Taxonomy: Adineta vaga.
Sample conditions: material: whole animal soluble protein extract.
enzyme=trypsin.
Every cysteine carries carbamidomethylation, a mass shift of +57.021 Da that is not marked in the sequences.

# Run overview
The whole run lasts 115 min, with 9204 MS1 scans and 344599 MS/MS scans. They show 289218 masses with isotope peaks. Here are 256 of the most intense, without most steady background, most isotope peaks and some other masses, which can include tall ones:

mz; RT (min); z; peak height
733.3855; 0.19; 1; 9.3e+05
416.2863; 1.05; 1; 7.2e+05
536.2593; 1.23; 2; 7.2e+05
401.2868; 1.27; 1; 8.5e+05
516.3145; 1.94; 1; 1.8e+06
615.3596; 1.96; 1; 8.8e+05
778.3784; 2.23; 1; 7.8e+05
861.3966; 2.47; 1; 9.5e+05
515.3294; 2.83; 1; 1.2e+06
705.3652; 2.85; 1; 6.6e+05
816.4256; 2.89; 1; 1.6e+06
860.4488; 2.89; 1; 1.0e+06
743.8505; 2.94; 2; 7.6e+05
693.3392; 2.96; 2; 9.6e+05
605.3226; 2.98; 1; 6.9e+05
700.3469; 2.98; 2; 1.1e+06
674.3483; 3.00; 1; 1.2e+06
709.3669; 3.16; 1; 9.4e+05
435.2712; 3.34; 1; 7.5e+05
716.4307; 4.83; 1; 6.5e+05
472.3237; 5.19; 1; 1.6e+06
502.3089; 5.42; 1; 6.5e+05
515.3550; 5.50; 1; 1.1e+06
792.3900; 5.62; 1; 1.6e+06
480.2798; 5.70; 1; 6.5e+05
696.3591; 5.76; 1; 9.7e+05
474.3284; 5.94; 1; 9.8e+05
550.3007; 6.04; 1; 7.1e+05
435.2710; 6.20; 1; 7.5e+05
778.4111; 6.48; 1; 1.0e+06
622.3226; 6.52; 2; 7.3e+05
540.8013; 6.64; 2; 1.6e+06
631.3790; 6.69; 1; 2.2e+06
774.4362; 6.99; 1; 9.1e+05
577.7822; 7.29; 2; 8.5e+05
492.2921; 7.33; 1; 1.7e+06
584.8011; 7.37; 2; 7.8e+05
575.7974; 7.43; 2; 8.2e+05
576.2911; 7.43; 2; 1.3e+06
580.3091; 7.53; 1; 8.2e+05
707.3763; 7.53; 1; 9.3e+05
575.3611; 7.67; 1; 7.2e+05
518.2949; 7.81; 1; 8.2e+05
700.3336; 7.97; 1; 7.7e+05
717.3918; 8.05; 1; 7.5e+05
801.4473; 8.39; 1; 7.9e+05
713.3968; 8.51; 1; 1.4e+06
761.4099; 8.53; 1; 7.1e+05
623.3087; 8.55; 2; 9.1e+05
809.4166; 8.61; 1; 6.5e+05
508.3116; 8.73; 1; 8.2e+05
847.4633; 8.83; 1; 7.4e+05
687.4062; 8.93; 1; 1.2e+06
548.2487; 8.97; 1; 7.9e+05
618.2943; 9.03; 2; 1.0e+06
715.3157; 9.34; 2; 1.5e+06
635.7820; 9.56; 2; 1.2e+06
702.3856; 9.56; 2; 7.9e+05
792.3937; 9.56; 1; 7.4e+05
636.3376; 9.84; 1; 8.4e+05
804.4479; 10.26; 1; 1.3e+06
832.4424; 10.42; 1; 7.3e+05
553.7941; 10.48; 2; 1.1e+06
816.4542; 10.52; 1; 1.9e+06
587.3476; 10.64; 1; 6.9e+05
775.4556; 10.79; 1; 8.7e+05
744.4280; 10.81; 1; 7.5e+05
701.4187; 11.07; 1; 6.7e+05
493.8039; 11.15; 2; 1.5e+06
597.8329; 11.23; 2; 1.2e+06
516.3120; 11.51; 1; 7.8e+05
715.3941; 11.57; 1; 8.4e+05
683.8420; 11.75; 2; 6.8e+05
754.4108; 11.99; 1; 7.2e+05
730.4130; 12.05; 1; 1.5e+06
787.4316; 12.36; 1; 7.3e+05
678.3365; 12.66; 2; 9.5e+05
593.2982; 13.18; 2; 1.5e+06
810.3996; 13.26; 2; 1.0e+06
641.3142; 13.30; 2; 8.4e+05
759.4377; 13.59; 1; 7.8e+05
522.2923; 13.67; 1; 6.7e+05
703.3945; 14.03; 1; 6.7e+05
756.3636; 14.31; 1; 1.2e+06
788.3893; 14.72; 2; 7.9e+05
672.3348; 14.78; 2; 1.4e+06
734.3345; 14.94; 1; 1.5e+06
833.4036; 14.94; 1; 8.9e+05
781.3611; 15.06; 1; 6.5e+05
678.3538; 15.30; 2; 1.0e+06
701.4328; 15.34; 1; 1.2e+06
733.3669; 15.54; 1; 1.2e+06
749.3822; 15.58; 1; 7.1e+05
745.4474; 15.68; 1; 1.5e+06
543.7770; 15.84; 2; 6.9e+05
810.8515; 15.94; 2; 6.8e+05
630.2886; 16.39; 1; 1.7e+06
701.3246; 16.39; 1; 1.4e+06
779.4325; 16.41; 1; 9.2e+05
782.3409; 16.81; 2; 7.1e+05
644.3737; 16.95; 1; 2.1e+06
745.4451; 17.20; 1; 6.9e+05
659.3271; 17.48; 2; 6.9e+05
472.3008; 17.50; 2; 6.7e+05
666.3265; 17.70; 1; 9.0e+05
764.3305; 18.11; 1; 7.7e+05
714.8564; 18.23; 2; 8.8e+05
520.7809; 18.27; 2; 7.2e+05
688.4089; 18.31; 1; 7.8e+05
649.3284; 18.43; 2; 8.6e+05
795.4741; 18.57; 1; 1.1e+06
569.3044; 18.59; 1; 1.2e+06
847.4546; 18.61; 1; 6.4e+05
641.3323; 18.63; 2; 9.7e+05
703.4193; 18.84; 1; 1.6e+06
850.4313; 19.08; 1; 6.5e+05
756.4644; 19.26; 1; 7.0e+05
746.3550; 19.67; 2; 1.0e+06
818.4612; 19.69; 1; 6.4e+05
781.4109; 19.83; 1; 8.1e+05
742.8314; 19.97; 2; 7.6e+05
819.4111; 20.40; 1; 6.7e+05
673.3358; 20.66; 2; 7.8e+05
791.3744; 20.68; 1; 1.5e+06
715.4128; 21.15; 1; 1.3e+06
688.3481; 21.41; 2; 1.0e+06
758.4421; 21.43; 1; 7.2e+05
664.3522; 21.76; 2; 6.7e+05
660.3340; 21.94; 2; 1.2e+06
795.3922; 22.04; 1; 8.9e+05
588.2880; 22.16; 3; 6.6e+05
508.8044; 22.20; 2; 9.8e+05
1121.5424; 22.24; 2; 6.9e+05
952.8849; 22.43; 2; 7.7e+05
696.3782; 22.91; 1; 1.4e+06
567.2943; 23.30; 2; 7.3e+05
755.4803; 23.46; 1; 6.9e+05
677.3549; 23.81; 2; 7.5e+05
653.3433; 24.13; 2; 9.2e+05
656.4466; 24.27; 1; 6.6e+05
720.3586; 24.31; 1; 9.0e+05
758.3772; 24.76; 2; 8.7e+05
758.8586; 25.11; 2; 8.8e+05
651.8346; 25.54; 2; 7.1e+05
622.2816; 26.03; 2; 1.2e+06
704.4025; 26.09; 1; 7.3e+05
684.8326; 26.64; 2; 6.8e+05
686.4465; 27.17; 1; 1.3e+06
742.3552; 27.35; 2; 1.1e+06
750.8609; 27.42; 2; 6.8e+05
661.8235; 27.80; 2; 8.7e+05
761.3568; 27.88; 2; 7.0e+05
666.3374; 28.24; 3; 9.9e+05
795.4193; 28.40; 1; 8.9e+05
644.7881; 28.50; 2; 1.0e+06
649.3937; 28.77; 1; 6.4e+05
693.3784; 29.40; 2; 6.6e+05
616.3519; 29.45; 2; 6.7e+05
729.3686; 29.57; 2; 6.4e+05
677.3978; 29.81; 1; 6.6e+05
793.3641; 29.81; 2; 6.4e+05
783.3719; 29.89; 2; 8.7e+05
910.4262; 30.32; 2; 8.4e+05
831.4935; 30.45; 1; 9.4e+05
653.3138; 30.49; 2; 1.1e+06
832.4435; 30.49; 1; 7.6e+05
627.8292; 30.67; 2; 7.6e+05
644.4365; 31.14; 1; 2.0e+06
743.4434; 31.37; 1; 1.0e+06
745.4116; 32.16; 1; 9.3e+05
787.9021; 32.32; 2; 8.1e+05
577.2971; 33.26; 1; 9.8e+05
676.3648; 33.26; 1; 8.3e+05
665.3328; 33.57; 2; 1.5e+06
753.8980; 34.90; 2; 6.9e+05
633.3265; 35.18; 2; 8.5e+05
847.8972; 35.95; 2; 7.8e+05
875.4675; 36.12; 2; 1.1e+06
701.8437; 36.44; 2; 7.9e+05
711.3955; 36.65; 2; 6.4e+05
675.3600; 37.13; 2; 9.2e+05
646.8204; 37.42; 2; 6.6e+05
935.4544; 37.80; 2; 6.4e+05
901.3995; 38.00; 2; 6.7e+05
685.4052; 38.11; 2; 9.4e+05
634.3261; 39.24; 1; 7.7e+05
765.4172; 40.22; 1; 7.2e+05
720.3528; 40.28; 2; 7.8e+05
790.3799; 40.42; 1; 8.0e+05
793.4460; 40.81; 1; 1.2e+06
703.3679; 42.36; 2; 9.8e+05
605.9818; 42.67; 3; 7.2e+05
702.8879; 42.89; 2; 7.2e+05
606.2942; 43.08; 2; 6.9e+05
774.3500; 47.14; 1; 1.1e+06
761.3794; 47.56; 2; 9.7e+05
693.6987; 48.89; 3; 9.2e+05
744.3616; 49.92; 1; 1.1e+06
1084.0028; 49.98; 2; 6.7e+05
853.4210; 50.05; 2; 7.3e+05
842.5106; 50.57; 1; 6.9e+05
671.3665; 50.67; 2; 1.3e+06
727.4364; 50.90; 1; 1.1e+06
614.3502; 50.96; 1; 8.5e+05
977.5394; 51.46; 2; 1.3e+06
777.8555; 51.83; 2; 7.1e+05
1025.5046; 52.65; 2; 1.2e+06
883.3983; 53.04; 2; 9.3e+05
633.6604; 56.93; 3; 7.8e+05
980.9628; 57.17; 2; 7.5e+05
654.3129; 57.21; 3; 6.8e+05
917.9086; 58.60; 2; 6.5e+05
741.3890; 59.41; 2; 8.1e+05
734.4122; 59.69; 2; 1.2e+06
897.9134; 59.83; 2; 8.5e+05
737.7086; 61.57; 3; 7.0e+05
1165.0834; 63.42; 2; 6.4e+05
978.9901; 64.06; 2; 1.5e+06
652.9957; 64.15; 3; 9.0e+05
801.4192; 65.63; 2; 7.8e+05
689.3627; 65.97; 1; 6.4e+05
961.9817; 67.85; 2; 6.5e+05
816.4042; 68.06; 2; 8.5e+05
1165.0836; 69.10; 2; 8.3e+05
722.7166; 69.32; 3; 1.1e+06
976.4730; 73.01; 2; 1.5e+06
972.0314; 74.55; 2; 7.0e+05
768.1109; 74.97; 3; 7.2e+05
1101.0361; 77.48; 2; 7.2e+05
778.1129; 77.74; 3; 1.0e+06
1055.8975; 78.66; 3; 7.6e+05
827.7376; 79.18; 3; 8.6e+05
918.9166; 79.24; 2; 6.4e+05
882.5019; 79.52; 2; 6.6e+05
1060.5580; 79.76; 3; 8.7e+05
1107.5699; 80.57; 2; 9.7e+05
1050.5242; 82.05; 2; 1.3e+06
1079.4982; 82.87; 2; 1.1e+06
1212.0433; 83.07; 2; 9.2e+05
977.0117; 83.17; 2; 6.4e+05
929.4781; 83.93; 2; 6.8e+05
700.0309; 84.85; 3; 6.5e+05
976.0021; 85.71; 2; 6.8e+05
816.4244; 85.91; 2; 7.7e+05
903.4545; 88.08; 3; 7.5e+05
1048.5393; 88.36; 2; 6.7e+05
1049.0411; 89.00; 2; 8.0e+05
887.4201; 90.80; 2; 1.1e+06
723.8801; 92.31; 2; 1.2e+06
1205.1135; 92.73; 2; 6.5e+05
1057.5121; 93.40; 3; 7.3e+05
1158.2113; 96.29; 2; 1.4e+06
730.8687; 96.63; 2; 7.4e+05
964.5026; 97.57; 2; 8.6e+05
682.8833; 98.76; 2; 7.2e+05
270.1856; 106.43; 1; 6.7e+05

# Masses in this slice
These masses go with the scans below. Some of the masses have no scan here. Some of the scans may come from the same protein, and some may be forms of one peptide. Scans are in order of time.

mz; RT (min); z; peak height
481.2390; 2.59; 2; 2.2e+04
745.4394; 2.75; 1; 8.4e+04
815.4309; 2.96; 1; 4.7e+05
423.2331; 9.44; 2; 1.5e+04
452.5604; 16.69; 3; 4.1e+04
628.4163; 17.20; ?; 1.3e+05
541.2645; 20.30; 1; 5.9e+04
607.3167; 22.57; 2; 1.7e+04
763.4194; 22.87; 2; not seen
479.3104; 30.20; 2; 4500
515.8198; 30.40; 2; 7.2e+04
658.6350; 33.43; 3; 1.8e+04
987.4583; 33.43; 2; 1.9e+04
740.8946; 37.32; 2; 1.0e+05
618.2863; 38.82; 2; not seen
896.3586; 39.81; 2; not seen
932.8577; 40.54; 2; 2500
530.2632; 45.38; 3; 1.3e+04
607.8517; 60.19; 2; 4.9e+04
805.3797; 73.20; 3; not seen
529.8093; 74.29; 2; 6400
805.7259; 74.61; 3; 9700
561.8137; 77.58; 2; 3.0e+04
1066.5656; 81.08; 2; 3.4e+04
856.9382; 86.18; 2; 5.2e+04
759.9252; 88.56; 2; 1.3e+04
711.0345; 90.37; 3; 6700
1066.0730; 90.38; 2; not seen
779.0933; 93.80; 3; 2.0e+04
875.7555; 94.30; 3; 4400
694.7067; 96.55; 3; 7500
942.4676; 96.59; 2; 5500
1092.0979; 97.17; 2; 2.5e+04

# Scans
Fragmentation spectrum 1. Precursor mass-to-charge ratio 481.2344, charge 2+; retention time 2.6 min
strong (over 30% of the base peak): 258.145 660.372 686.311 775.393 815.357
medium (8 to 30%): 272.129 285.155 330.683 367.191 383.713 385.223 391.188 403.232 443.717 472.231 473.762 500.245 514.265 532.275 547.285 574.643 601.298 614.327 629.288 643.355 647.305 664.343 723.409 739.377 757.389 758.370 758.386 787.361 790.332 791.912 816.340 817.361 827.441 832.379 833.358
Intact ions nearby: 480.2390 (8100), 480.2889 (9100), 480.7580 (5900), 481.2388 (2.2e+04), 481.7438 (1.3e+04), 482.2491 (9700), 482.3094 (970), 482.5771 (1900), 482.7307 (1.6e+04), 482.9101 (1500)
Marked peaks:
258.145  y2-H2O
330.683  y5^2
385.223  int DIR
391.188  y3
443.717  y7-H2O^2
472.231  precursor-H2O^2
500.245  int DIRD
514.265  int EDIR
547.285  y4
660.372  y5
686.311  b6
757.389  y6-H2O
758.370  y6-NH3
775.393  y6
787.361  a7
815.357  b7
Top hit: GEDIRDEK, 99%

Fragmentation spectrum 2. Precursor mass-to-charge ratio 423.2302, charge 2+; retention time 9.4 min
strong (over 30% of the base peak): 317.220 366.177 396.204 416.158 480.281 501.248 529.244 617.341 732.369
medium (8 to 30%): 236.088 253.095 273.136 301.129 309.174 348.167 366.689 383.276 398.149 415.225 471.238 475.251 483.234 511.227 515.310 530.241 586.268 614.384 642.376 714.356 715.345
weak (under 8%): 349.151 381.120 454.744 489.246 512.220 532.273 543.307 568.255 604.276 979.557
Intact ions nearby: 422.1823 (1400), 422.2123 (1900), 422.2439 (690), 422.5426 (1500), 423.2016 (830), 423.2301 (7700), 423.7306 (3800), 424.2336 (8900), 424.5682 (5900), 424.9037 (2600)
Marked peaks:
253.095  int DH
273.136  int HY-CO
301.129  int HY
309.174  y5^2
317.220  y3
348.167  b3-H2O
366.177  b3
366.689  y6^2
416.158  int DHY
471.238  int HYLG
480.281  y4
501.248  a4
511.227  b4-H2O
529.244  b4
617.341  y5
714.356  y6-H2O
715.345  y6-NH3
732.369  y6
Top hit: IDHYLGK, 65%

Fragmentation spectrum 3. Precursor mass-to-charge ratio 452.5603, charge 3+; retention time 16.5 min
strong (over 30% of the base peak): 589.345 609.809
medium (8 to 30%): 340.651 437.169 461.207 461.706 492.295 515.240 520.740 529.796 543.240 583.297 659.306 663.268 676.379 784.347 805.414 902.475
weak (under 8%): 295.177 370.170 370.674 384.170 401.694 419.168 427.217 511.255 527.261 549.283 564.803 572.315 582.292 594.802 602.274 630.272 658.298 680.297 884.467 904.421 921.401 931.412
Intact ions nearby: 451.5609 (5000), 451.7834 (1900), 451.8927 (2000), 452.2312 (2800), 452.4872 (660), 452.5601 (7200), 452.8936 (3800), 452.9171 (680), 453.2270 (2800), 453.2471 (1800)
Marked peaks:
295.177  y5^2
340.651  b5^2
384.170  b6^2
437.169  b3-NH3
461.207  b8^2
492.295  y4
529.796  y9^2
543.240  int CRPE
572.315  y5-NH3
589.345  y5
609.809  y10^2
663.268  b5-NH3
676.379  y6
680.297  b5
805.414  y7
884.467  y8-H2O
902.475  y8
921.401  b8
Top hit: HCRPESPGFLR, 99%

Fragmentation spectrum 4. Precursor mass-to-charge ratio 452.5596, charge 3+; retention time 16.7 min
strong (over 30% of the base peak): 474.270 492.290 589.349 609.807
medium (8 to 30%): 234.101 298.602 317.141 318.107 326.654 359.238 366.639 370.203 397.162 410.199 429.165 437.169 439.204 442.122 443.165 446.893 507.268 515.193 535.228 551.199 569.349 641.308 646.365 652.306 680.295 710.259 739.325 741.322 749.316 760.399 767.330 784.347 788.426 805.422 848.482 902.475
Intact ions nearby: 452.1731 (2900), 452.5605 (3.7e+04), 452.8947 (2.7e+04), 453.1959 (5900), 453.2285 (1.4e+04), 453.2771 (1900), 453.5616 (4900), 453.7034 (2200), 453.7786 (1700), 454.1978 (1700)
The same precursor as scan 3 and at about the same time. Recurring here: scan 3's b5, y4, y5, y7, y8 and y10^2.
Marked peaks:
437.169  b3-NH3
492.290  y4
589.349  y5
609.807  y10^2
680.295  b5
749.316  b6-H2O
767.330  b6
805.422  y7
902.475  y8
Top hit: HCRPESPGFLR, 99%

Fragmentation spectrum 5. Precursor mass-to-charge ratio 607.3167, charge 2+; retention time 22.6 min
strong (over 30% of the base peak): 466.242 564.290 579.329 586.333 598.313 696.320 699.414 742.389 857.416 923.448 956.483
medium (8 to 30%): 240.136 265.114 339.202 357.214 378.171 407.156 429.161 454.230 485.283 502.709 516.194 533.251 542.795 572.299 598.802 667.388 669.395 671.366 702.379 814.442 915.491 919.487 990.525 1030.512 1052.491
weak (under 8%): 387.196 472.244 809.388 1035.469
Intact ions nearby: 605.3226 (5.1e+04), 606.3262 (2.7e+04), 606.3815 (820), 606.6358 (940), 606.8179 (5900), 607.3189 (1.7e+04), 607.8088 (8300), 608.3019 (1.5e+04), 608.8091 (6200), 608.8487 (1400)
Marked peaks:
240.136  b2-H2O
339.202  b3-H2O
357.214  b3
454.230  b4-H2O
466.242  y3
472.244  b4
542.795  y8^2
579.329  y4
598.313  precursor-H2O^2
598.802  precursor-NH3^2
742.389  y5
857.416  y6
956.483  y7
Top hit: EKVDYIYQR, 99%

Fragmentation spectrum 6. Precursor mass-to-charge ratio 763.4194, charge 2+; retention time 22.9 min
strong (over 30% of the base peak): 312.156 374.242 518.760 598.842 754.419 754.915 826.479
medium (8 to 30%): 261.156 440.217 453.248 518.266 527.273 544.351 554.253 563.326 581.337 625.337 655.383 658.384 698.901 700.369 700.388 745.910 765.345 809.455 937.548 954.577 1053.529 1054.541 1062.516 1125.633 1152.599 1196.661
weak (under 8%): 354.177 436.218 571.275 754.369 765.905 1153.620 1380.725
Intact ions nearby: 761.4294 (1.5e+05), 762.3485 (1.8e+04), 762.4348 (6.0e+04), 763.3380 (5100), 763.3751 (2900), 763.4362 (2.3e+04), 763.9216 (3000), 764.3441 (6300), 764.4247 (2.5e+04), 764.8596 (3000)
Marked peaks:
261.156  y2
312.156  b3-H2O
354.177  int PANA
374.242  y3
440.217  b5-H2O
453.248  int PANAV
518.266  b11-H2O^2
518.760  b11-NH3^2
527.273  b11^2
544.351  y5
554.253  b6-H2O
563.326  y11^2
598.842  y12^2
655.383  y13^2
658.384  y6
698.901  y14^2
700.369  b7
754.419  precursor-H2O^2
754.915  precursor-NH3^2
809.455  y8-NH3
826.479  y8
937.548  y9-NH3
954.577  y9
1053.529  b11
1125.633  y11
1152.599  b12
1196.661  y12
Top hit: ESLAGNKPANAVLNK, 99%

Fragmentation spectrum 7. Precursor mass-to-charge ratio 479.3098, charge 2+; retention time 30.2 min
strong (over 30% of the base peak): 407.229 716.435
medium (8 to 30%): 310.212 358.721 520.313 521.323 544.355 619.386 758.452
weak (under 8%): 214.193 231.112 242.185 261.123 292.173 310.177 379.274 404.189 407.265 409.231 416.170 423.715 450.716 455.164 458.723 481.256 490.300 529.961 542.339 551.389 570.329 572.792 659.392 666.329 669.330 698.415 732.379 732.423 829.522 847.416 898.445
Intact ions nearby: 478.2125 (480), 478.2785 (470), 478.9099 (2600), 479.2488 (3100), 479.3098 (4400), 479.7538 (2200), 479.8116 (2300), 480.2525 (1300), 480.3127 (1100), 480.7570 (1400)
Marked peaks:
214.193  a2
242.185  b2
261.123  int PY
310.177  y2
310.212  int IPV
358.721  y6^2
407.229  y3
407.265  int PVIP
520.313  y4
551.389  b5
570.329  int PVIPY
619.386  y5
716.435  y6
829.522  y7
Top hit: KIPVIPYK, 99%

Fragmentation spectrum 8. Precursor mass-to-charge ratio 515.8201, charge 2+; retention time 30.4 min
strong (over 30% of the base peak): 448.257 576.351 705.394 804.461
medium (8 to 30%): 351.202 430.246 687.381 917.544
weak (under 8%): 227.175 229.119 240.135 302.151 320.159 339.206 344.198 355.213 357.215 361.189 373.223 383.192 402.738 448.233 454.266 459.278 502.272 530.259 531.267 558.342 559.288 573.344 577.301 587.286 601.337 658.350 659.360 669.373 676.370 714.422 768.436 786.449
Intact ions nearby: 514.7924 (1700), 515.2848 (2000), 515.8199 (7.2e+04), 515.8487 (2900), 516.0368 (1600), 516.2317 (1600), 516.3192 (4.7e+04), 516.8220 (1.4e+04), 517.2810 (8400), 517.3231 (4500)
Marked peaks:
227.175  b2
229.119  int VE
302.151  int PFG
339.206  int VEK-H2O
344.198  y6-H2O^2
351.202  y3
357.215  int VEK
373.223  int KPF
402.738  y7^2
430.246  y4-H2O
448.257  y4
454.266  int VEKP
459.278  y8^2
576.351  y5
687.381  y6-H2O
705.394  y6
786.449  y7-H2O
804.461  y7
917.544  y8
Top hit: LIVEKPFGK, 99%

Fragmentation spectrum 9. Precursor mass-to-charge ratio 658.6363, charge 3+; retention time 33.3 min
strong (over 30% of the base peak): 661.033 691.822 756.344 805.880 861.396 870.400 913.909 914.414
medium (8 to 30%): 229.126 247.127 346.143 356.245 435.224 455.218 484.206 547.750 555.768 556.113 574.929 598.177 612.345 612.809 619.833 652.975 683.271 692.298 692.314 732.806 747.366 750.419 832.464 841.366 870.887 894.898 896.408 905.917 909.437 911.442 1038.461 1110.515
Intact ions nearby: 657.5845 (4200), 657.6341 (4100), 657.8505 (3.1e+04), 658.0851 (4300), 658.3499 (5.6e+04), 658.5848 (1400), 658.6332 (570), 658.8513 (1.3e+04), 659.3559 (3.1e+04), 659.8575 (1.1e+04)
Marked peaks:
346.143  b3-H2O
455.218  y7^2
612.345  y5
691.822  y11^2
756.344  y12^2
805.880  y13^2
861.396  y14-H2O^2
870.400  y14^2
870.887  b14^2
909.437  y7
913.909  y15^2
914.414  y15^2+i
1038.461  y8
Top hit: FSEVECLAECHQHLSK, 99%

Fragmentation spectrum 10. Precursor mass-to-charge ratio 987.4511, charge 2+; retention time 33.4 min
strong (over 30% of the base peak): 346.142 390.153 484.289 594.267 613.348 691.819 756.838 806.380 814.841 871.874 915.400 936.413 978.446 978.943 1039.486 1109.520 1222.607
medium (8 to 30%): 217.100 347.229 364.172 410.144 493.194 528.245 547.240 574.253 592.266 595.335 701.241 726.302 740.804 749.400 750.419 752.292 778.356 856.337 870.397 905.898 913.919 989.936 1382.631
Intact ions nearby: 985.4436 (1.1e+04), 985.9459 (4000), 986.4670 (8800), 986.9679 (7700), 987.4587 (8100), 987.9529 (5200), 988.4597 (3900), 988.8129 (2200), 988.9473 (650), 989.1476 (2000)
Same neutral mass as scan 9, in a different charge state and at about the same time. Recurring here: that scan's y11^2, y14^2 and y15^2.
Marked peaks:
217.100  b2-H2O
346.142  b3-H2O
347.229  y3
484.289  y4
574.253  b5-H2O
592.266  b5
691.819  y11^2
749.400  y6
752.292  b6
870.397  y14^2
913.919  y15^2
936.413  b8
978.446  precursor-H2O^2
978.943  precursor-NH3^2
1109.520  y9
1222.607  y10
1382.631  y11
Top hit: FSEVECLAECHQHLSK, 98%

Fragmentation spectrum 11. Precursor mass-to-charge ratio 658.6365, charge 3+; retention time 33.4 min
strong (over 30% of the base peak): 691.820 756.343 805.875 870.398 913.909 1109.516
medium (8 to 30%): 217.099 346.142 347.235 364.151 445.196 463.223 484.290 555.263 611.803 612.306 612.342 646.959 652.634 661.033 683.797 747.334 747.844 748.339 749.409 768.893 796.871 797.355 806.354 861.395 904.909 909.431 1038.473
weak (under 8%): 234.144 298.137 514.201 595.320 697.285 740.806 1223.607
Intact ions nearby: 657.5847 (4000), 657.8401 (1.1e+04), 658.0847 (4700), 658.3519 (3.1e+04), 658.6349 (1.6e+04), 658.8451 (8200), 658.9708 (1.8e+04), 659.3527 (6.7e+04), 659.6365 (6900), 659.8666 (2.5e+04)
Same neutral mass as scan 10, in a different charge state and at about the same time. Recurring here: scan 10's y3, y4, y6, y9, y11^2, y14^2 and y15^2.
Marked peaks:
217.099  b2-H2O
234.144  y2
346.142  b3-H2O
347.235  y3
364.151  b3
445.196  int SEVE
463.223  b4
484.290  y4
555.263  y9^2
595.320  y5-NH3
611.803  y10^2
612.306  y10^2+i
612.342  y5
652.634  precursor-H2O^3
691.820  y11^2
747.334  y12-H2O^2
749.409  y6
756.343  y12^2
796.871  y13-H2O^2
797.355  y13-NH3^2
805.875  y13^2
861.395  y14-H2O^2
870.398  y14^2
904.909  y15-H2O^2
909.431  y7
913.909  y15^2
1038.473  y8
1109.516  y9
Top hit: FSEVECLAECHQHLSK, 99%

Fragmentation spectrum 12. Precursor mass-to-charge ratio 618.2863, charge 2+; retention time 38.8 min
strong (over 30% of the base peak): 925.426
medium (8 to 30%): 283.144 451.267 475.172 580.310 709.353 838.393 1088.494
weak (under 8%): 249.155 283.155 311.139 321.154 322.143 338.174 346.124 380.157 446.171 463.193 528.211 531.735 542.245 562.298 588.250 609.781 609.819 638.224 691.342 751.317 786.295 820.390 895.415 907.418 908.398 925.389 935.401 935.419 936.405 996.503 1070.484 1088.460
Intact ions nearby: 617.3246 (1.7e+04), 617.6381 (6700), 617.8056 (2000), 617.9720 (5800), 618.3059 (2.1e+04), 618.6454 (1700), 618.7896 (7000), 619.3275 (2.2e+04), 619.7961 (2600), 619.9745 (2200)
Marked peaks:
283.144  a2
311.139  b2
321.154  y2-NH3
346.124  int SEE
380.157  b3-H2O
451.267  y3
562.298  y4-H2O
580.310  y4
691.342  y5-H2O
709.353  y5
820.390  y6-H2O
838.393  y6
907.418  y7-H2O
908.398  y7-NH3
925.426  y7
1070.484  y8-H2O
1088.494  y8
Top hit: FYSEEELYR, 99%

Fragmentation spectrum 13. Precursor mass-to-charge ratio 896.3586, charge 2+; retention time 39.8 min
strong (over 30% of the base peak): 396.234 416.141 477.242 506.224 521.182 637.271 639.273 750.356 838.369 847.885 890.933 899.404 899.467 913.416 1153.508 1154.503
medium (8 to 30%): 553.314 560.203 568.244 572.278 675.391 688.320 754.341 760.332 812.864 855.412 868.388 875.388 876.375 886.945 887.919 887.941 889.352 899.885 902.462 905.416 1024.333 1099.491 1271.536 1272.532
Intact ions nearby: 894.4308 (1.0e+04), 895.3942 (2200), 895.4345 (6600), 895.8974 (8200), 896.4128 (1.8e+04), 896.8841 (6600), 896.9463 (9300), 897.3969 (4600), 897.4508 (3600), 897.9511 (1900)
Marked peaks:
416.141  b3-H2O
477.242  y5
521.182  b4
637.271  y6
750.356  y7
913.416  y8
1099.491  y10
1271.536  y12
1272.532  y12+i
Top hit: CSWSGDGEYICGASSR, 90%

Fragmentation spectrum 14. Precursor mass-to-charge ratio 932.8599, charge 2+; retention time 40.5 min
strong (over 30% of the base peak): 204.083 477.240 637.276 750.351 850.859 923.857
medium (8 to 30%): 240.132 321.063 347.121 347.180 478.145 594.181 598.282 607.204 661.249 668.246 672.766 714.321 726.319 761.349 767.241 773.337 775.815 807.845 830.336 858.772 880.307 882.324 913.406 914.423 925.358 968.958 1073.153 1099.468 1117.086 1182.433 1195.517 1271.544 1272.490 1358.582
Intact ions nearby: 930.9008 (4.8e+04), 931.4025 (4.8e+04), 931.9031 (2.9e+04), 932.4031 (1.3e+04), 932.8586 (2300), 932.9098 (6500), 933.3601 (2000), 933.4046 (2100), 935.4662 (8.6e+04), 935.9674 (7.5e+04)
Marked peaks:
321.063  b2
477.240  y5
594.181  b4
637.276  y6
750.351  y7
913.406  y8
923.857  precursor-H2O^2
1099.468  y10
1271.544  y12
1358.582  y13
Top hit: CCWSGDGEYICGASSR, 99%

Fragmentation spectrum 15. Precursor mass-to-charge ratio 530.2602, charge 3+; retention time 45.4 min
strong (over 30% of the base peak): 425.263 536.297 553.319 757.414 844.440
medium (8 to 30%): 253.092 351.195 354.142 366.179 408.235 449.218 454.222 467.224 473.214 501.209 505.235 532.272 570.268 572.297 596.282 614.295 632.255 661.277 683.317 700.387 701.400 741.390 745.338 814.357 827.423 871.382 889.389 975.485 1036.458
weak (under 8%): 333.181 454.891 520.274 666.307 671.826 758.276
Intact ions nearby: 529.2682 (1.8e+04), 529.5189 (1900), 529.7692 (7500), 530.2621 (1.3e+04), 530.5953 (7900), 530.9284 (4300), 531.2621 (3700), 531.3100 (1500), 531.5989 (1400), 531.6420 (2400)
Marked peaks:
354.142  int EHS
408.235  y3-NH3
425.263  y3
449.218  b4-H2O
467.224  b4
501.209  int EHSF
536.297  y4-NH3
553.319  y4
596.282  b5-H2O
614.295  b5
700.387  y5
745.338  b6
757.414  y6
814.357  b7-H2O
827.423  y7-NH3
844.440  y7
871.382  b8-H2O
889.389  b8
975.485  y8
1036.458  b9
Top hit: LEHSFMSGFQIHR, 99%

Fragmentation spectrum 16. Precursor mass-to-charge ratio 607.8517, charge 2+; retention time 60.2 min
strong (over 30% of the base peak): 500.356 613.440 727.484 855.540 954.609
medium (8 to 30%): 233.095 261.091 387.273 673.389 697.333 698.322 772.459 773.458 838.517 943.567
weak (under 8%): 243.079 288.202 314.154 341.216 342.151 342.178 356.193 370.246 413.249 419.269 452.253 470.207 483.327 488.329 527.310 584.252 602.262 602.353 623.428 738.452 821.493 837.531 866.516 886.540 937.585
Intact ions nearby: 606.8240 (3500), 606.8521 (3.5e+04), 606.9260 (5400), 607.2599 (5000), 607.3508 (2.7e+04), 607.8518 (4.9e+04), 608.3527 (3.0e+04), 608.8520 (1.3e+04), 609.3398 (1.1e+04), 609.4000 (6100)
Marked peaks:
233.095  a2
243.079  b2-H2O
261.091  b2
288.202  y2
342.151  b3-H2O
342.178  int VQN
356.193  int QNI
370.246  y3-NH3
387.273  y3
470.207  b4-H2O
483.327  y4-NH3
500.356  y4
584.252  b5-H2O
602.262  b5
613.440  y5
697.333  b6-H2O
698.322  b6-NH3
727.484  y6
838.517  y7-NH3
855.540  y7
937.585  y8-NH3
954.609  y8
Top hit: EMVQNIIVLR, 99%

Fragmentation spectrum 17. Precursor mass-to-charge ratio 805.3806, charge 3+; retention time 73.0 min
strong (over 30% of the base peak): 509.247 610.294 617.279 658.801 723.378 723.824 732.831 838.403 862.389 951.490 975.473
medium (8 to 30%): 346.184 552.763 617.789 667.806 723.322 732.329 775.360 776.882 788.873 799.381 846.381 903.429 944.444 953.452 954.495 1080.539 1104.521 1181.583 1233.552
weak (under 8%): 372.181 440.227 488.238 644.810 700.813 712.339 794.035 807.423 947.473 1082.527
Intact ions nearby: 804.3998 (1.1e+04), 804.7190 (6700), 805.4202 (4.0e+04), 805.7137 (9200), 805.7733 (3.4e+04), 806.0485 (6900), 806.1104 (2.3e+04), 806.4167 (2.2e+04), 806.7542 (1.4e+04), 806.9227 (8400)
Marked peaks:
346.184  y3
440.227  b4
488.238  b9^2
509.247  y4
552.763  b10^2
610.294  y5
617.279  b11^2
658.801  b12-H2O^2
667.806  b12^2
723.322  b13-H2O^2
723.378  y6
723.824  b13-NH3^2
732.329  b13^2
732.831  b13^2+i
775.360  b7
776.882  y13^2
788.873  b14^2
799.381  precursor-H2O^3
838.403  y7
846.381  b15^2
862.389  b8
944.444  b17-H2O^2
947.473  a9
951.490  y8
953.452  b17^2
975.473  b9
1080.539  y9
1104.521  b10
1181.583  y10
1233.552  b11
Top hit: RPGEMGFSIEETELDLTYGNR, 99%

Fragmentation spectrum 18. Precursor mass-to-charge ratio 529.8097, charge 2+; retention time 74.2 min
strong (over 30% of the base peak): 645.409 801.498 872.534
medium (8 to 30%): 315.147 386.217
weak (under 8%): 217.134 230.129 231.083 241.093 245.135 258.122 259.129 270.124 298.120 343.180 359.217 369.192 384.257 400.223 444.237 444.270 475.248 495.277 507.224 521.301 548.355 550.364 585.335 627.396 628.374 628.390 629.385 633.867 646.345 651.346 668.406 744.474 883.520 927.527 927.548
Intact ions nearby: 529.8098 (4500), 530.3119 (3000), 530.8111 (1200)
Marked peaks:
230.129  a2
258.122  b2
315.147  b3
384.257  y3-NH3
521.301  precursor-NH3^2
548.355  y4
628.374  y5-NH3
645.409  y5
744.474  y6
801.498  y7
872.534  y8
Top hit: WAGVPFILR, 99%

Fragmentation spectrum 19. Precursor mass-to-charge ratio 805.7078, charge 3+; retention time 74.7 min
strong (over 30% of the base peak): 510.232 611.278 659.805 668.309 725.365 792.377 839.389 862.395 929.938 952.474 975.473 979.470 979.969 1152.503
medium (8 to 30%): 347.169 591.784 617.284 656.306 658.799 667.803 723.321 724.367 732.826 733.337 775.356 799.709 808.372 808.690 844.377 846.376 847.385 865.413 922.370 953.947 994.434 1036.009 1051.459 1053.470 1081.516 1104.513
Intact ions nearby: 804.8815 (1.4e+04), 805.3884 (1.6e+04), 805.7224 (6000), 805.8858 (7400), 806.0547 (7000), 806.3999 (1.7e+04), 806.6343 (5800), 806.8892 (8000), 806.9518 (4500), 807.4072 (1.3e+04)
Marked peaks:
347.169  y3
510.232  y4
591.784  y10^2
611.278  y5
617.284  b11^2
656.306  y11^2
658.799  b12-H2O^2
667.803  b12^2
723.321  b13-H2O^2
724.367  y6
775.356  b7
799.709  precursor-H2O^3
839.389  y7
844.377  b8-H2O
846.376  b15^2
862.395  b8
952.474  y8
975.473  b9
1081.516  y9
1104.513  b10
Top hit: RPGEMGFSIEETELDLTYGS(fo)R, 85%

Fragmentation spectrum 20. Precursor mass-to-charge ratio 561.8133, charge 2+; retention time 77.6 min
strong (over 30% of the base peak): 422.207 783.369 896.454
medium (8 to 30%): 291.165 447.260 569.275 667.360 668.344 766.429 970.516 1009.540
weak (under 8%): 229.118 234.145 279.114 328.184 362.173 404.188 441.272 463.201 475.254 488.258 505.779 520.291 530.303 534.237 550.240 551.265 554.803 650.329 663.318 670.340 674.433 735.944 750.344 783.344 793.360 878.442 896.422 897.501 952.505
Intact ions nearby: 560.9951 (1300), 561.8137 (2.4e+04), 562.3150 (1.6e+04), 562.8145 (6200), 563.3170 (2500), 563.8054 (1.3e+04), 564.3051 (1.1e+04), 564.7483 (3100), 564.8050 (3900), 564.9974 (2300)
Marked peaks:
229.118  int LD
234.145  y2
279.114  int FM
291.165  y3
362.173  int DVF
422.207  y4
441.272  int ILDV
475.254  int LDVF
551.265  y5-H2O
569.275  y5
650.329  y6-H2O
668.344  y6
783.369  y7
878.442  y8-H2O
896.454  y8
1009.540  y9
Top hit: LILDVFMGSK, 99%

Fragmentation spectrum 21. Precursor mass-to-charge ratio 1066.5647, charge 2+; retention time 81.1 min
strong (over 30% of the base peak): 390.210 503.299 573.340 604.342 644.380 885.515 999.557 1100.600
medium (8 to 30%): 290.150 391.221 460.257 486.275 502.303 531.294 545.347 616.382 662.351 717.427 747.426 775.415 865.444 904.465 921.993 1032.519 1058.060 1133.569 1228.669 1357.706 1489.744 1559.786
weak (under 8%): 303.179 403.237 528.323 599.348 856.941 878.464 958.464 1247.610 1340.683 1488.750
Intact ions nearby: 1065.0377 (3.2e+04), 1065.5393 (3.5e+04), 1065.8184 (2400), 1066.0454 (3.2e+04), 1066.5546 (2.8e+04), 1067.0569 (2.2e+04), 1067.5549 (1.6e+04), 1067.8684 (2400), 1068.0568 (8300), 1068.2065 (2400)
Marked peaks:
290.150  b3
303.179  y2
390.210  y3
403.237  b4
460.257  b5
503.299  y4
545.347  a6
573.340  b6
604.342  y5
616.382  a7
644.380  b7
717.427  y6
747.426  a8
775.415  b8
856.941  y16-NH3^2
865.444  y16^2
885.515  y8
904.465  b9
921.993  y17^2
999.557  y9
1032.519  b10
1058.060  precursor-NH3^2
1100.600  y10
1133.569  b11
1228.669  y11
1247.610  b12
1340.683  y12-NH3
1357.706  y12
1488.750  y13
1489.744  y13+i
1559.786  y14
Top hit: AAFLGLAMEQTNPALTLSQR, 99%

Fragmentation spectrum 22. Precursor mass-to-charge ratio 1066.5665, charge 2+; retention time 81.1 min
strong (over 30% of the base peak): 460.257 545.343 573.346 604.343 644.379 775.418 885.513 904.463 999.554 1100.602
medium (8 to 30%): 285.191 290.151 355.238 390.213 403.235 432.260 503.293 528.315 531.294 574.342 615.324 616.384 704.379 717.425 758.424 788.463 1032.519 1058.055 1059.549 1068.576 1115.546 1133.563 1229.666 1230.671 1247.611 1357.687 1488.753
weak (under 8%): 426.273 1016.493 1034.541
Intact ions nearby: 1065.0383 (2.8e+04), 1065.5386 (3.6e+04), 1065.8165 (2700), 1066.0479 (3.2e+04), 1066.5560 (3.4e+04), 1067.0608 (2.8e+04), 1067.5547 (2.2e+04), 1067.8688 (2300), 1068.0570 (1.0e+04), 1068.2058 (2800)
Same precursor as scan 21 and at about the same time. Shared peaks include that scan's y3, y4, y5, y6, y8, y9, y10 and y13.
Marked peaks:
290.151  b3
390.213  y3
403.235  b4
432.260  a5
460.257  b5
503.293  y4
545.343  a6
573.346  b6
604.343  y5
616.384  a7
644.379  b7
717.425  y6
775.418  b8
788.463  y7
885.513  y8
904.463  b9
999.554  y9
1032.519  b10
1058.055  precursor-NH3^2
1100.602  y10
1115.546  b11-H2O
1133.563  b11
1247.611  b12
1488.753  y13
Top hit: AAFLGLAMEQTNPALTLSQR, 99%

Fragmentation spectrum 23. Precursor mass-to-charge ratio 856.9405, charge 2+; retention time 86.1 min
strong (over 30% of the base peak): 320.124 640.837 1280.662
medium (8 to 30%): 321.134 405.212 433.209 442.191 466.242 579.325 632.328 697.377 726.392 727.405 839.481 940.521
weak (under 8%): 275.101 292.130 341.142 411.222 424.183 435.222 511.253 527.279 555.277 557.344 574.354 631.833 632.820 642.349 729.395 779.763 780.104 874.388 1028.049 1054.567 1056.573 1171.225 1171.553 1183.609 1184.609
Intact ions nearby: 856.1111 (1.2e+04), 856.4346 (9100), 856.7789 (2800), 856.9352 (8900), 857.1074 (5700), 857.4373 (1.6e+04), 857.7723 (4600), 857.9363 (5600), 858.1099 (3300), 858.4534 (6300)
Marked peaks:
292.130  a3
320.124  b3
405.212  a4
433.209  b4
466.242  y4
579.325  y5
631.833  y11-H2O^2
632.328  y11-NH3^2
640.837  y11^2
697.377  y12^2
726.392  y6
1054.567  y9
1183.609  y10
1280.662  y11
Top hit: DGFLPEGTR(me)FIGYAR, 70% / DGFLPE(me)GTRFIGYAR, 15%
The fragments leave the site open.

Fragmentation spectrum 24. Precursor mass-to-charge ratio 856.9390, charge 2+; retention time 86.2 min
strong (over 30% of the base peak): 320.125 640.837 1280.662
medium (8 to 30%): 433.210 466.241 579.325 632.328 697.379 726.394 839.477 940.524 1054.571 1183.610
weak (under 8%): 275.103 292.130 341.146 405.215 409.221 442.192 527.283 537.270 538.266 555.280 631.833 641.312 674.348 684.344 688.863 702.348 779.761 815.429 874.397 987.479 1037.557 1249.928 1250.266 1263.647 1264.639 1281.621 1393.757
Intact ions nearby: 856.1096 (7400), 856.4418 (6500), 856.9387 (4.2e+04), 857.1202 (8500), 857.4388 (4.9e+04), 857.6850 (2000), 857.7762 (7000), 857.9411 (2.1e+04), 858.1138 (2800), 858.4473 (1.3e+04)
Marked peaks:
292.130  a3
320.125  b3
405.215  a4
409.221  y3
433.210  b4
466.241  y4
579.325  y5
631.833  y11-H2O^2
632.328  y11-NH3^2
640.837  y11^2
688.863  y12-NH3^2
697.379  y12^2
726.394  y6
987.479  b9
1037.557  y9-NH3
1054.571  y9
1183.610  y10
1263.647  y11-NH3
1280.662  y11
1393.757  y12
Top hit: DGFLPEGTR(me)FIGYAR, 85%

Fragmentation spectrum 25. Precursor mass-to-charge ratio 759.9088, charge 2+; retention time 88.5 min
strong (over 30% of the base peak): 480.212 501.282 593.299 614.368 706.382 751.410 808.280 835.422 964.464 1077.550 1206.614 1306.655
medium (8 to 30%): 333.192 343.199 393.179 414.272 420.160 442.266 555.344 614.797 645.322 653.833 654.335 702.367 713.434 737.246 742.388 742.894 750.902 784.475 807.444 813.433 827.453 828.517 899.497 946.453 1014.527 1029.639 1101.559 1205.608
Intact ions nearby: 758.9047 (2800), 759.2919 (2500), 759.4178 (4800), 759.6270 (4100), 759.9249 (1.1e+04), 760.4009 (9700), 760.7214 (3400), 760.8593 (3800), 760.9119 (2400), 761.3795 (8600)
Marked peaks:
343.199  int LTQ
393.179  y3
414.272  a4
442.266  b4
480.212  y4
593.299  y5
645.322  y11-NH3^2
653.833  y11^2
654.335  y11^2+i
706.382  y6
750.902  precursor-H2O^2
813.433  b7
835.422  y7
946.453  y8-H2O
964.464  y8
1077.550  y9
1205.608  y10
1206.614  y10+i
1306.655  y11
Top hit: VLTQLEELLSDMK, 99%

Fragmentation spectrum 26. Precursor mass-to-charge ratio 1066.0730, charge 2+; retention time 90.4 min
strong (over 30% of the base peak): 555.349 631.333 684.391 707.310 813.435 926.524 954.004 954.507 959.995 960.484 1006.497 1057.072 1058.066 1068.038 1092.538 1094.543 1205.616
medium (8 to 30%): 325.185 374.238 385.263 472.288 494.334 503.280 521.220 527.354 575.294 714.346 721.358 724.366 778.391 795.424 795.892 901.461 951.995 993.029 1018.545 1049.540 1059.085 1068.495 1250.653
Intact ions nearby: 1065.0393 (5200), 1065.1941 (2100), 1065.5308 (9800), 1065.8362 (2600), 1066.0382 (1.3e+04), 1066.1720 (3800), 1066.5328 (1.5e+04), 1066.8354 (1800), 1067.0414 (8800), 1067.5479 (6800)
Relative to scan 25, this peptide measures about 612.33 Da heavier. Shared peaks include scan 25's b7. Moved by the same mass, divided by the ion's charge: scan 25's y4 to 1092.538 (y9 here), y5 to 1205.616 (y10 here), y11^2 to 959.995 (y16^2 here).
Marked peaks:
374.238  y3
503.280  y4
527.354  a5
555.349  b5
631.333  y5
684.391  b6
724.366  y12^2
795.424  b7-H2O
813.435  b7
926.524  b8
959.995  y16^2
993.029  b17^2
1057.072  precursor-H2O^2
1092.538  y9
1205.616  y10
Top hit: VLTQLEELLSDMKQEINK, 99%

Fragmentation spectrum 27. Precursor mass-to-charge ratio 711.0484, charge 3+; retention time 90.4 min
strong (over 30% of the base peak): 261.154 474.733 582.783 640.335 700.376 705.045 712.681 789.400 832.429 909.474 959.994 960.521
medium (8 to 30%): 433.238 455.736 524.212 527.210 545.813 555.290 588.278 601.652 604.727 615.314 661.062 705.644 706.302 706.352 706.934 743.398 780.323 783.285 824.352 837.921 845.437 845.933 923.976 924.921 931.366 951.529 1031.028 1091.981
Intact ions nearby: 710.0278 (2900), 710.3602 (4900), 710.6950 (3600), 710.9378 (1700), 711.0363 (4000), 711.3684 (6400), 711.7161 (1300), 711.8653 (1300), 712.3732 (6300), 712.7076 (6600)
Marked peaks:
261.154  y2
640.335  y16^3
705.045  precursor-H2O^3
845.437  y14^2
845.933  y14^2+i
909.474  y15^2
959.994  y16^2
Top hit: VLTQLEELLSDMKQEINK, 60%

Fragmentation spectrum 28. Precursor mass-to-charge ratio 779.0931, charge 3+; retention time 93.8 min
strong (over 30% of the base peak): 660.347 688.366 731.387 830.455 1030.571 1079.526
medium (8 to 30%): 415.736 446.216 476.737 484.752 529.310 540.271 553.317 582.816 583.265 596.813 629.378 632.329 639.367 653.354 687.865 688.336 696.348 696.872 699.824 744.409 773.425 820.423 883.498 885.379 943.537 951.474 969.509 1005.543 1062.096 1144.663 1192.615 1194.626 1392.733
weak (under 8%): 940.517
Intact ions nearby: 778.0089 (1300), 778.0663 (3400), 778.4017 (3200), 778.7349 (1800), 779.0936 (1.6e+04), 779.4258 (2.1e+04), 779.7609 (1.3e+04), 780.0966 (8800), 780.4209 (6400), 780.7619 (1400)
Marked peaks:
415.736  y7^2
529.310  y4
540.271  b9^2
596.813  b10^2
653.354  b11^2
660.347  y5
687.865  b12-H2O^2
688.366  b12-NH3^2
696.872  b12^2
731.387  y6
744.409  b13-H2O^2
773.425  precursor-NH3^3
820.423  b7
830.455  y7
883.498  y15^2
940.517  y16^2
943.537  y8
951.474  b8
1030.571  y9
1079.526  b9
1192.615  b10
1392.733  b12
Top hit: DVIQNHLMQILSIVAMEKPR, 99%

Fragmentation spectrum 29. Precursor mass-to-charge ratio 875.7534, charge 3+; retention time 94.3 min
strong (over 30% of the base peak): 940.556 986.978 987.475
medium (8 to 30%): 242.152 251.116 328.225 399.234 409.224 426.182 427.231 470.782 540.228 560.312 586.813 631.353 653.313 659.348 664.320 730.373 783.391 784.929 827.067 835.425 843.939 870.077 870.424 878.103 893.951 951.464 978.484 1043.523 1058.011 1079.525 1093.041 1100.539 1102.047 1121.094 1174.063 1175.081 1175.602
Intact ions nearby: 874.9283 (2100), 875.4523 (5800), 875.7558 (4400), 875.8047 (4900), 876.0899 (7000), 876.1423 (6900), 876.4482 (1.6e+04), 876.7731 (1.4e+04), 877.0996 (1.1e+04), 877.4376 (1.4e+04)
Marked peaks:
251.116  a2
426.182  b3
540.228  b4
653.313  b5
659.348  y5
870.077  precursor-NH3^3
893.951  y15^2
951.464  y16^2
986.978  y17^2
987.475  y17^2+i
1043.523  y18^2
1100.539  y19^2
1174.063  y20^2
Top hit: FMFNIADGGFTELHSLWLNEQR, 90%

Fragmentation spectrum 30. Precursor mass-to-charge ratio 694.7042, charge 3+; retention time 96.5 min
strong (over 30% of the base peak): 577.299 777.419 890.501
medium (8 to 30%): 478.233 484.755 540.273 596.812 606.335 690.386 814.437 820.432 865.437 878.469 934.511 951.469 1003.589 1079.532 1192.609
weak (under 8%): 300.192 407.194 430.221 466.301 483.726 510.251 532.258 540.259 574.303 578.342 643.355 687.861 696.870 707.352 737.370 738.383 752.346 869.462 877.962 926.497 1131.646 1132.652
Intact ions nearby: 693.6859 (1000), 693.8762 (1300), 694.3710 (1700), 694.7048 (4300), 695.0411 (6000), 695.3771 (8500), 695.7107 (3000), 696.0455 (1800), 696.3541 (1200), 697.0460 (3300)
Relative to scan 28, the neutral mass is about 253.17 Da lighter. Shared peaks include scan 28's b7, b8, b9, b9^2, b10, b10^2 and b12^2. Moved by the same mass: that scan's y7 to 577.299 (y5 here), y8 to 690.386 (y6 here), y9 to 777.419 (y7 here).
Marked peaks:
300.192  a3
407.194  y3
478.233  y4
510.251  int HLMQ
540.273  b9^2
577.299  y5
596.812  b10^2
687.861  b12-H2O^2
690.386  y6
696.870  b12^2
707.352  b6
777.419  y7
820.432  b7
869.462  y15-NH3^2
877.962  y15^2
878.469  y15^2+i
890.501  y8
934.511  y16^2
951.469  b8
1003.589  y9
1079.532  b9
1131.646  y10
1132.652  y10+i
1192.609  b10
Top hit: DVIQNHLMQILSIVAMEK, 99%

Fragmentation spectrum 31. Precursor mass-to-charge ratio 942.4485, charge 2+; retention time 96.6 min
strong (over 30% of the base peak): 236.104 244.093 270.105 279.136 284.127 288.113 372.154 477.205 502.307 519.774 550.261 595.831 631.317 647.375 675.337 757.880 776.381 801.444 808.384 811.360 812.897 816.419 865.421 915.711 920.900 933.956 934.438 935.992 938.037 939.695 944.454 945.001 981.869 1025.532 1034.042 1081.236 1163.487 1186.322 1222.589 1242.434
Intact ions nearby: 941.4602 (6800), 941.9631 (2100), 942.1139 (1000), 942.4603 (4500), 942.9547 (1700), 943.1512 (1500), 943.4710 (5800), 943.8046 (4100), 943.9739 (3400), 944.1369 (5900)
Marked peaks: no ion series assigned
Top hit: no peptide assigned

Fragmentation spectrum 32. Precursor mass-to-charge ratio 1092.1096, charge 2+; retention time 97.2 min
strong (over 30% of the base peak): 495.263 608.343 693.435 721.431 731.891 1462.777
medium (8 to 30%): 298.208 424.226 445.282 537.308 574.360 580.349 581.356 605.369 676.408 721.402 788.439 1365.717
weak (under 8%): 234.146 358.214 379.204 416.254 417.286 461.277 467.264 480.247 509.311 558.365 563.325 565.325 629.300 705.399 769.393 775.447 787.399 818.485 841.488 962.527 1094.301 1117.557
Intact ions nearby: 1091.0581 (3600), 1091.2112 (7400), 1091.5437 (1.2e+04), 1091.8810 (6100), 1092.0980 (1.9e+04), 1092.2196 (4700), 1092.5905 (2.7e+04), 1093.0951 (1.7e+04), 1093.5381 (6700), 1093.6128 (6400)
Marked peaks:
234.146  y2
424.226  b3
461.277  int YLAL
495.263  int FYLA
509.311  a4
537.308  b4
580.349  a5
608.343  b5
693.435  a6
721.431  b6
731.891  y14^2
775.447  y7
788.439  y15^2
818.485  b7
1365.717  y13
1462.777  y14
Top hit: LFYLALPPSVYGSVSELISK, 90%

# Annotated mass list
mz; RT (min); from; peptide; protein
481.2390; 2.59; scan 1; GEDIRDEK; Glucose-6-phosphate 1-dehydrogenase (A0A814MTK5)
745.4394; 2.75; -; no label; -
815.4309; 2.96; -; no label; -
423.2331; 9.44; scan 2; IDHYLGK (uncertain); Glucose-6-phosphate 1-dehydrogenase (A0A814MTK5), if the peptide is right
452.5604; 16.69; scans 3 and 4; HCRPESPGFLR; Glucose-6-phosphate 1-dehydrogenase (A0A814MTK5)
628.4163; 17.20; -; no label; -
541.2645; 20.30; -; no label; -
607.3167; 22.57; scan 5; EKVDYIYQR; a variant or close relative of Glucose-6-phosphate 1-dehydrogenase (A0A814MTK5)
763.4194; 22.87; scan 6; ESLAGNKPANAVLNK; Uncharacterized protein (A0A814WUR1)
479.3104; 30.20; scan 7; KIPVIPYK; a variant or close relative of Glucose-6-phosphate 1-dehydrogenase (A0A814MTK5)
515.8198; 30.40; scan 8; LIVEKPFGK; Glucose-6-phosphate 1-dehydrogenase (A0A814MTK5)
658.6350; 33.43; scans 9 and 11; FSEVECLAECHQHLSK; Uncharacterized protein (A0A814WUR1)
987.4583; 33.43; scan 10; FSEVECLAECHQHLSK; Uncharacterized protein (A0A814WUR1)
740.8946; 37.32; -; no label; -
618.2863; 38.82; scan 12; FYSEEELYR; Glucose-6-phosphate 1-dehydrogenase (A0A814MTK5)
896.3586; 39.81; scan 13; CSWSGDGEYICGASSR; Uncharacterized protein (A0A813PPN2)
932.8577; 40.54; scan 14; CCWSGDGEYICGASSR; a variant or close relative of Uncharacterized protein (A0A813PPN2)
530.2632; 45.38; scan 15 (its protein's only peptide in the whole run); LEHSFMSGFQIHR; Peptidase C51 domain-containing protein (A0A813ZI83) (rests on one peptide)
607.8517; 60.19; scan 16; EMVQNIIVLR; Glucose-6-phosphate 1-dehydrogenase (A0A814MTK5)
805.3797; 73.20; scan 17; RPGEMGFSIEETELDLTYGNR; a variant or close relative of Glucose-6-phosphate 1-dehydrogenase (A0A814MTK5)
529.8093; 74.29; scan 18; WAGVPFILR; a variant or close relative of Glucose-6-phosphate 1-dehydrogenase (A0A814MTK5)
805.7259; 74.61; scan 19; RPGEMGFSIEETELDLTYGS(fo)R; a variant or close relative of Glucose-6-phosphate 1-dehydrogenase (A0A814MTK5)
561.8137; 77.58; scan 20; LILDVFMGSK; a variant or close relative of Glucose-6-phosphate 1-dehydrogenase (A0A814MTK5)
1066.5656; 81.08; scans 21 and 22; AAFLGLAMEQTNPALTLSQR; Uncharacterized protein (A0A814WUR1)
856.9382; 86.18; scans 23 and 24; DGFLPEGTR(me)FIGYAR; a variant or close relative of Glucose-6-phosphate 1-dehydrogenase (A0A814MTK5)
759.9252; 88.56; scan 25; VLTQLEELLSDMK; Uncharacterized protein (A0A814WUR1)
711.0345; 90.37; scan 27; VLTQLEELLSDMKQEINK (uncertain); Uncharacterized protein (A0A814WUR1), if the peptide is right
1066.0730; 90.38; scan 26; VLTQLEELLSDMKQEINK; Uncharacterized protein (A0A814WUR1)
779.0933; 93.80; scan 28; DVIQNHLMQILSIVAMEKPR; Glucose-6-phosphate 1-dehydrogenase (A0A814MTK5)
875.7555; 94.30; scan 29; FMFNIADGGFTELHSLWLNEQR; Uncharacterized protein (A0A814WUR1)
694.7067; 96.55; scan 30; DVIQNHLMQILSIVAMEK; Glucose-6-phosphate 1-dehydrogenase (A0A814MTK5)
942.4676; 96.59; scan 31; no label; -
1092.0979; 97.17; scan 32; LFYLALPPSVYGSVSELISK; a variant or close relative of Glucose-6-phosphate 1-dehydrogenase (A0A814MTK5)

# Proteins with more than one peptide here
- Scans 1, 3, 4, 5, 7, 8, 12, 16, 17, 18, 19, 20, 23, 24, 28, 30 and 32: 15 peptides of Glucose-6-phosphate 1-dehydrogenase (EDS130_LOCUS19137, A0A814MTK5, Adineta ricciae) or of its close relatives. Scan 2 may belong here too.
- Scans 6, 9, 10, 11, 21, 22, 25, 26 and 29: 6 peptides of Uncharacterized protein (XAT740_LOCUS23984, A0A814WUR1, Adineta ricciae). These scans cover residues 1290-1311, 1395-1445 and 1462-1479 of its 1590 residues. Scan 27 may belong here too.
- Scans 13 and 14: 2 peptides of Uncharacterized protein (EDS130_LOCUS2544, A0A813PPN2, Adineta ricciae) or of its close relatives.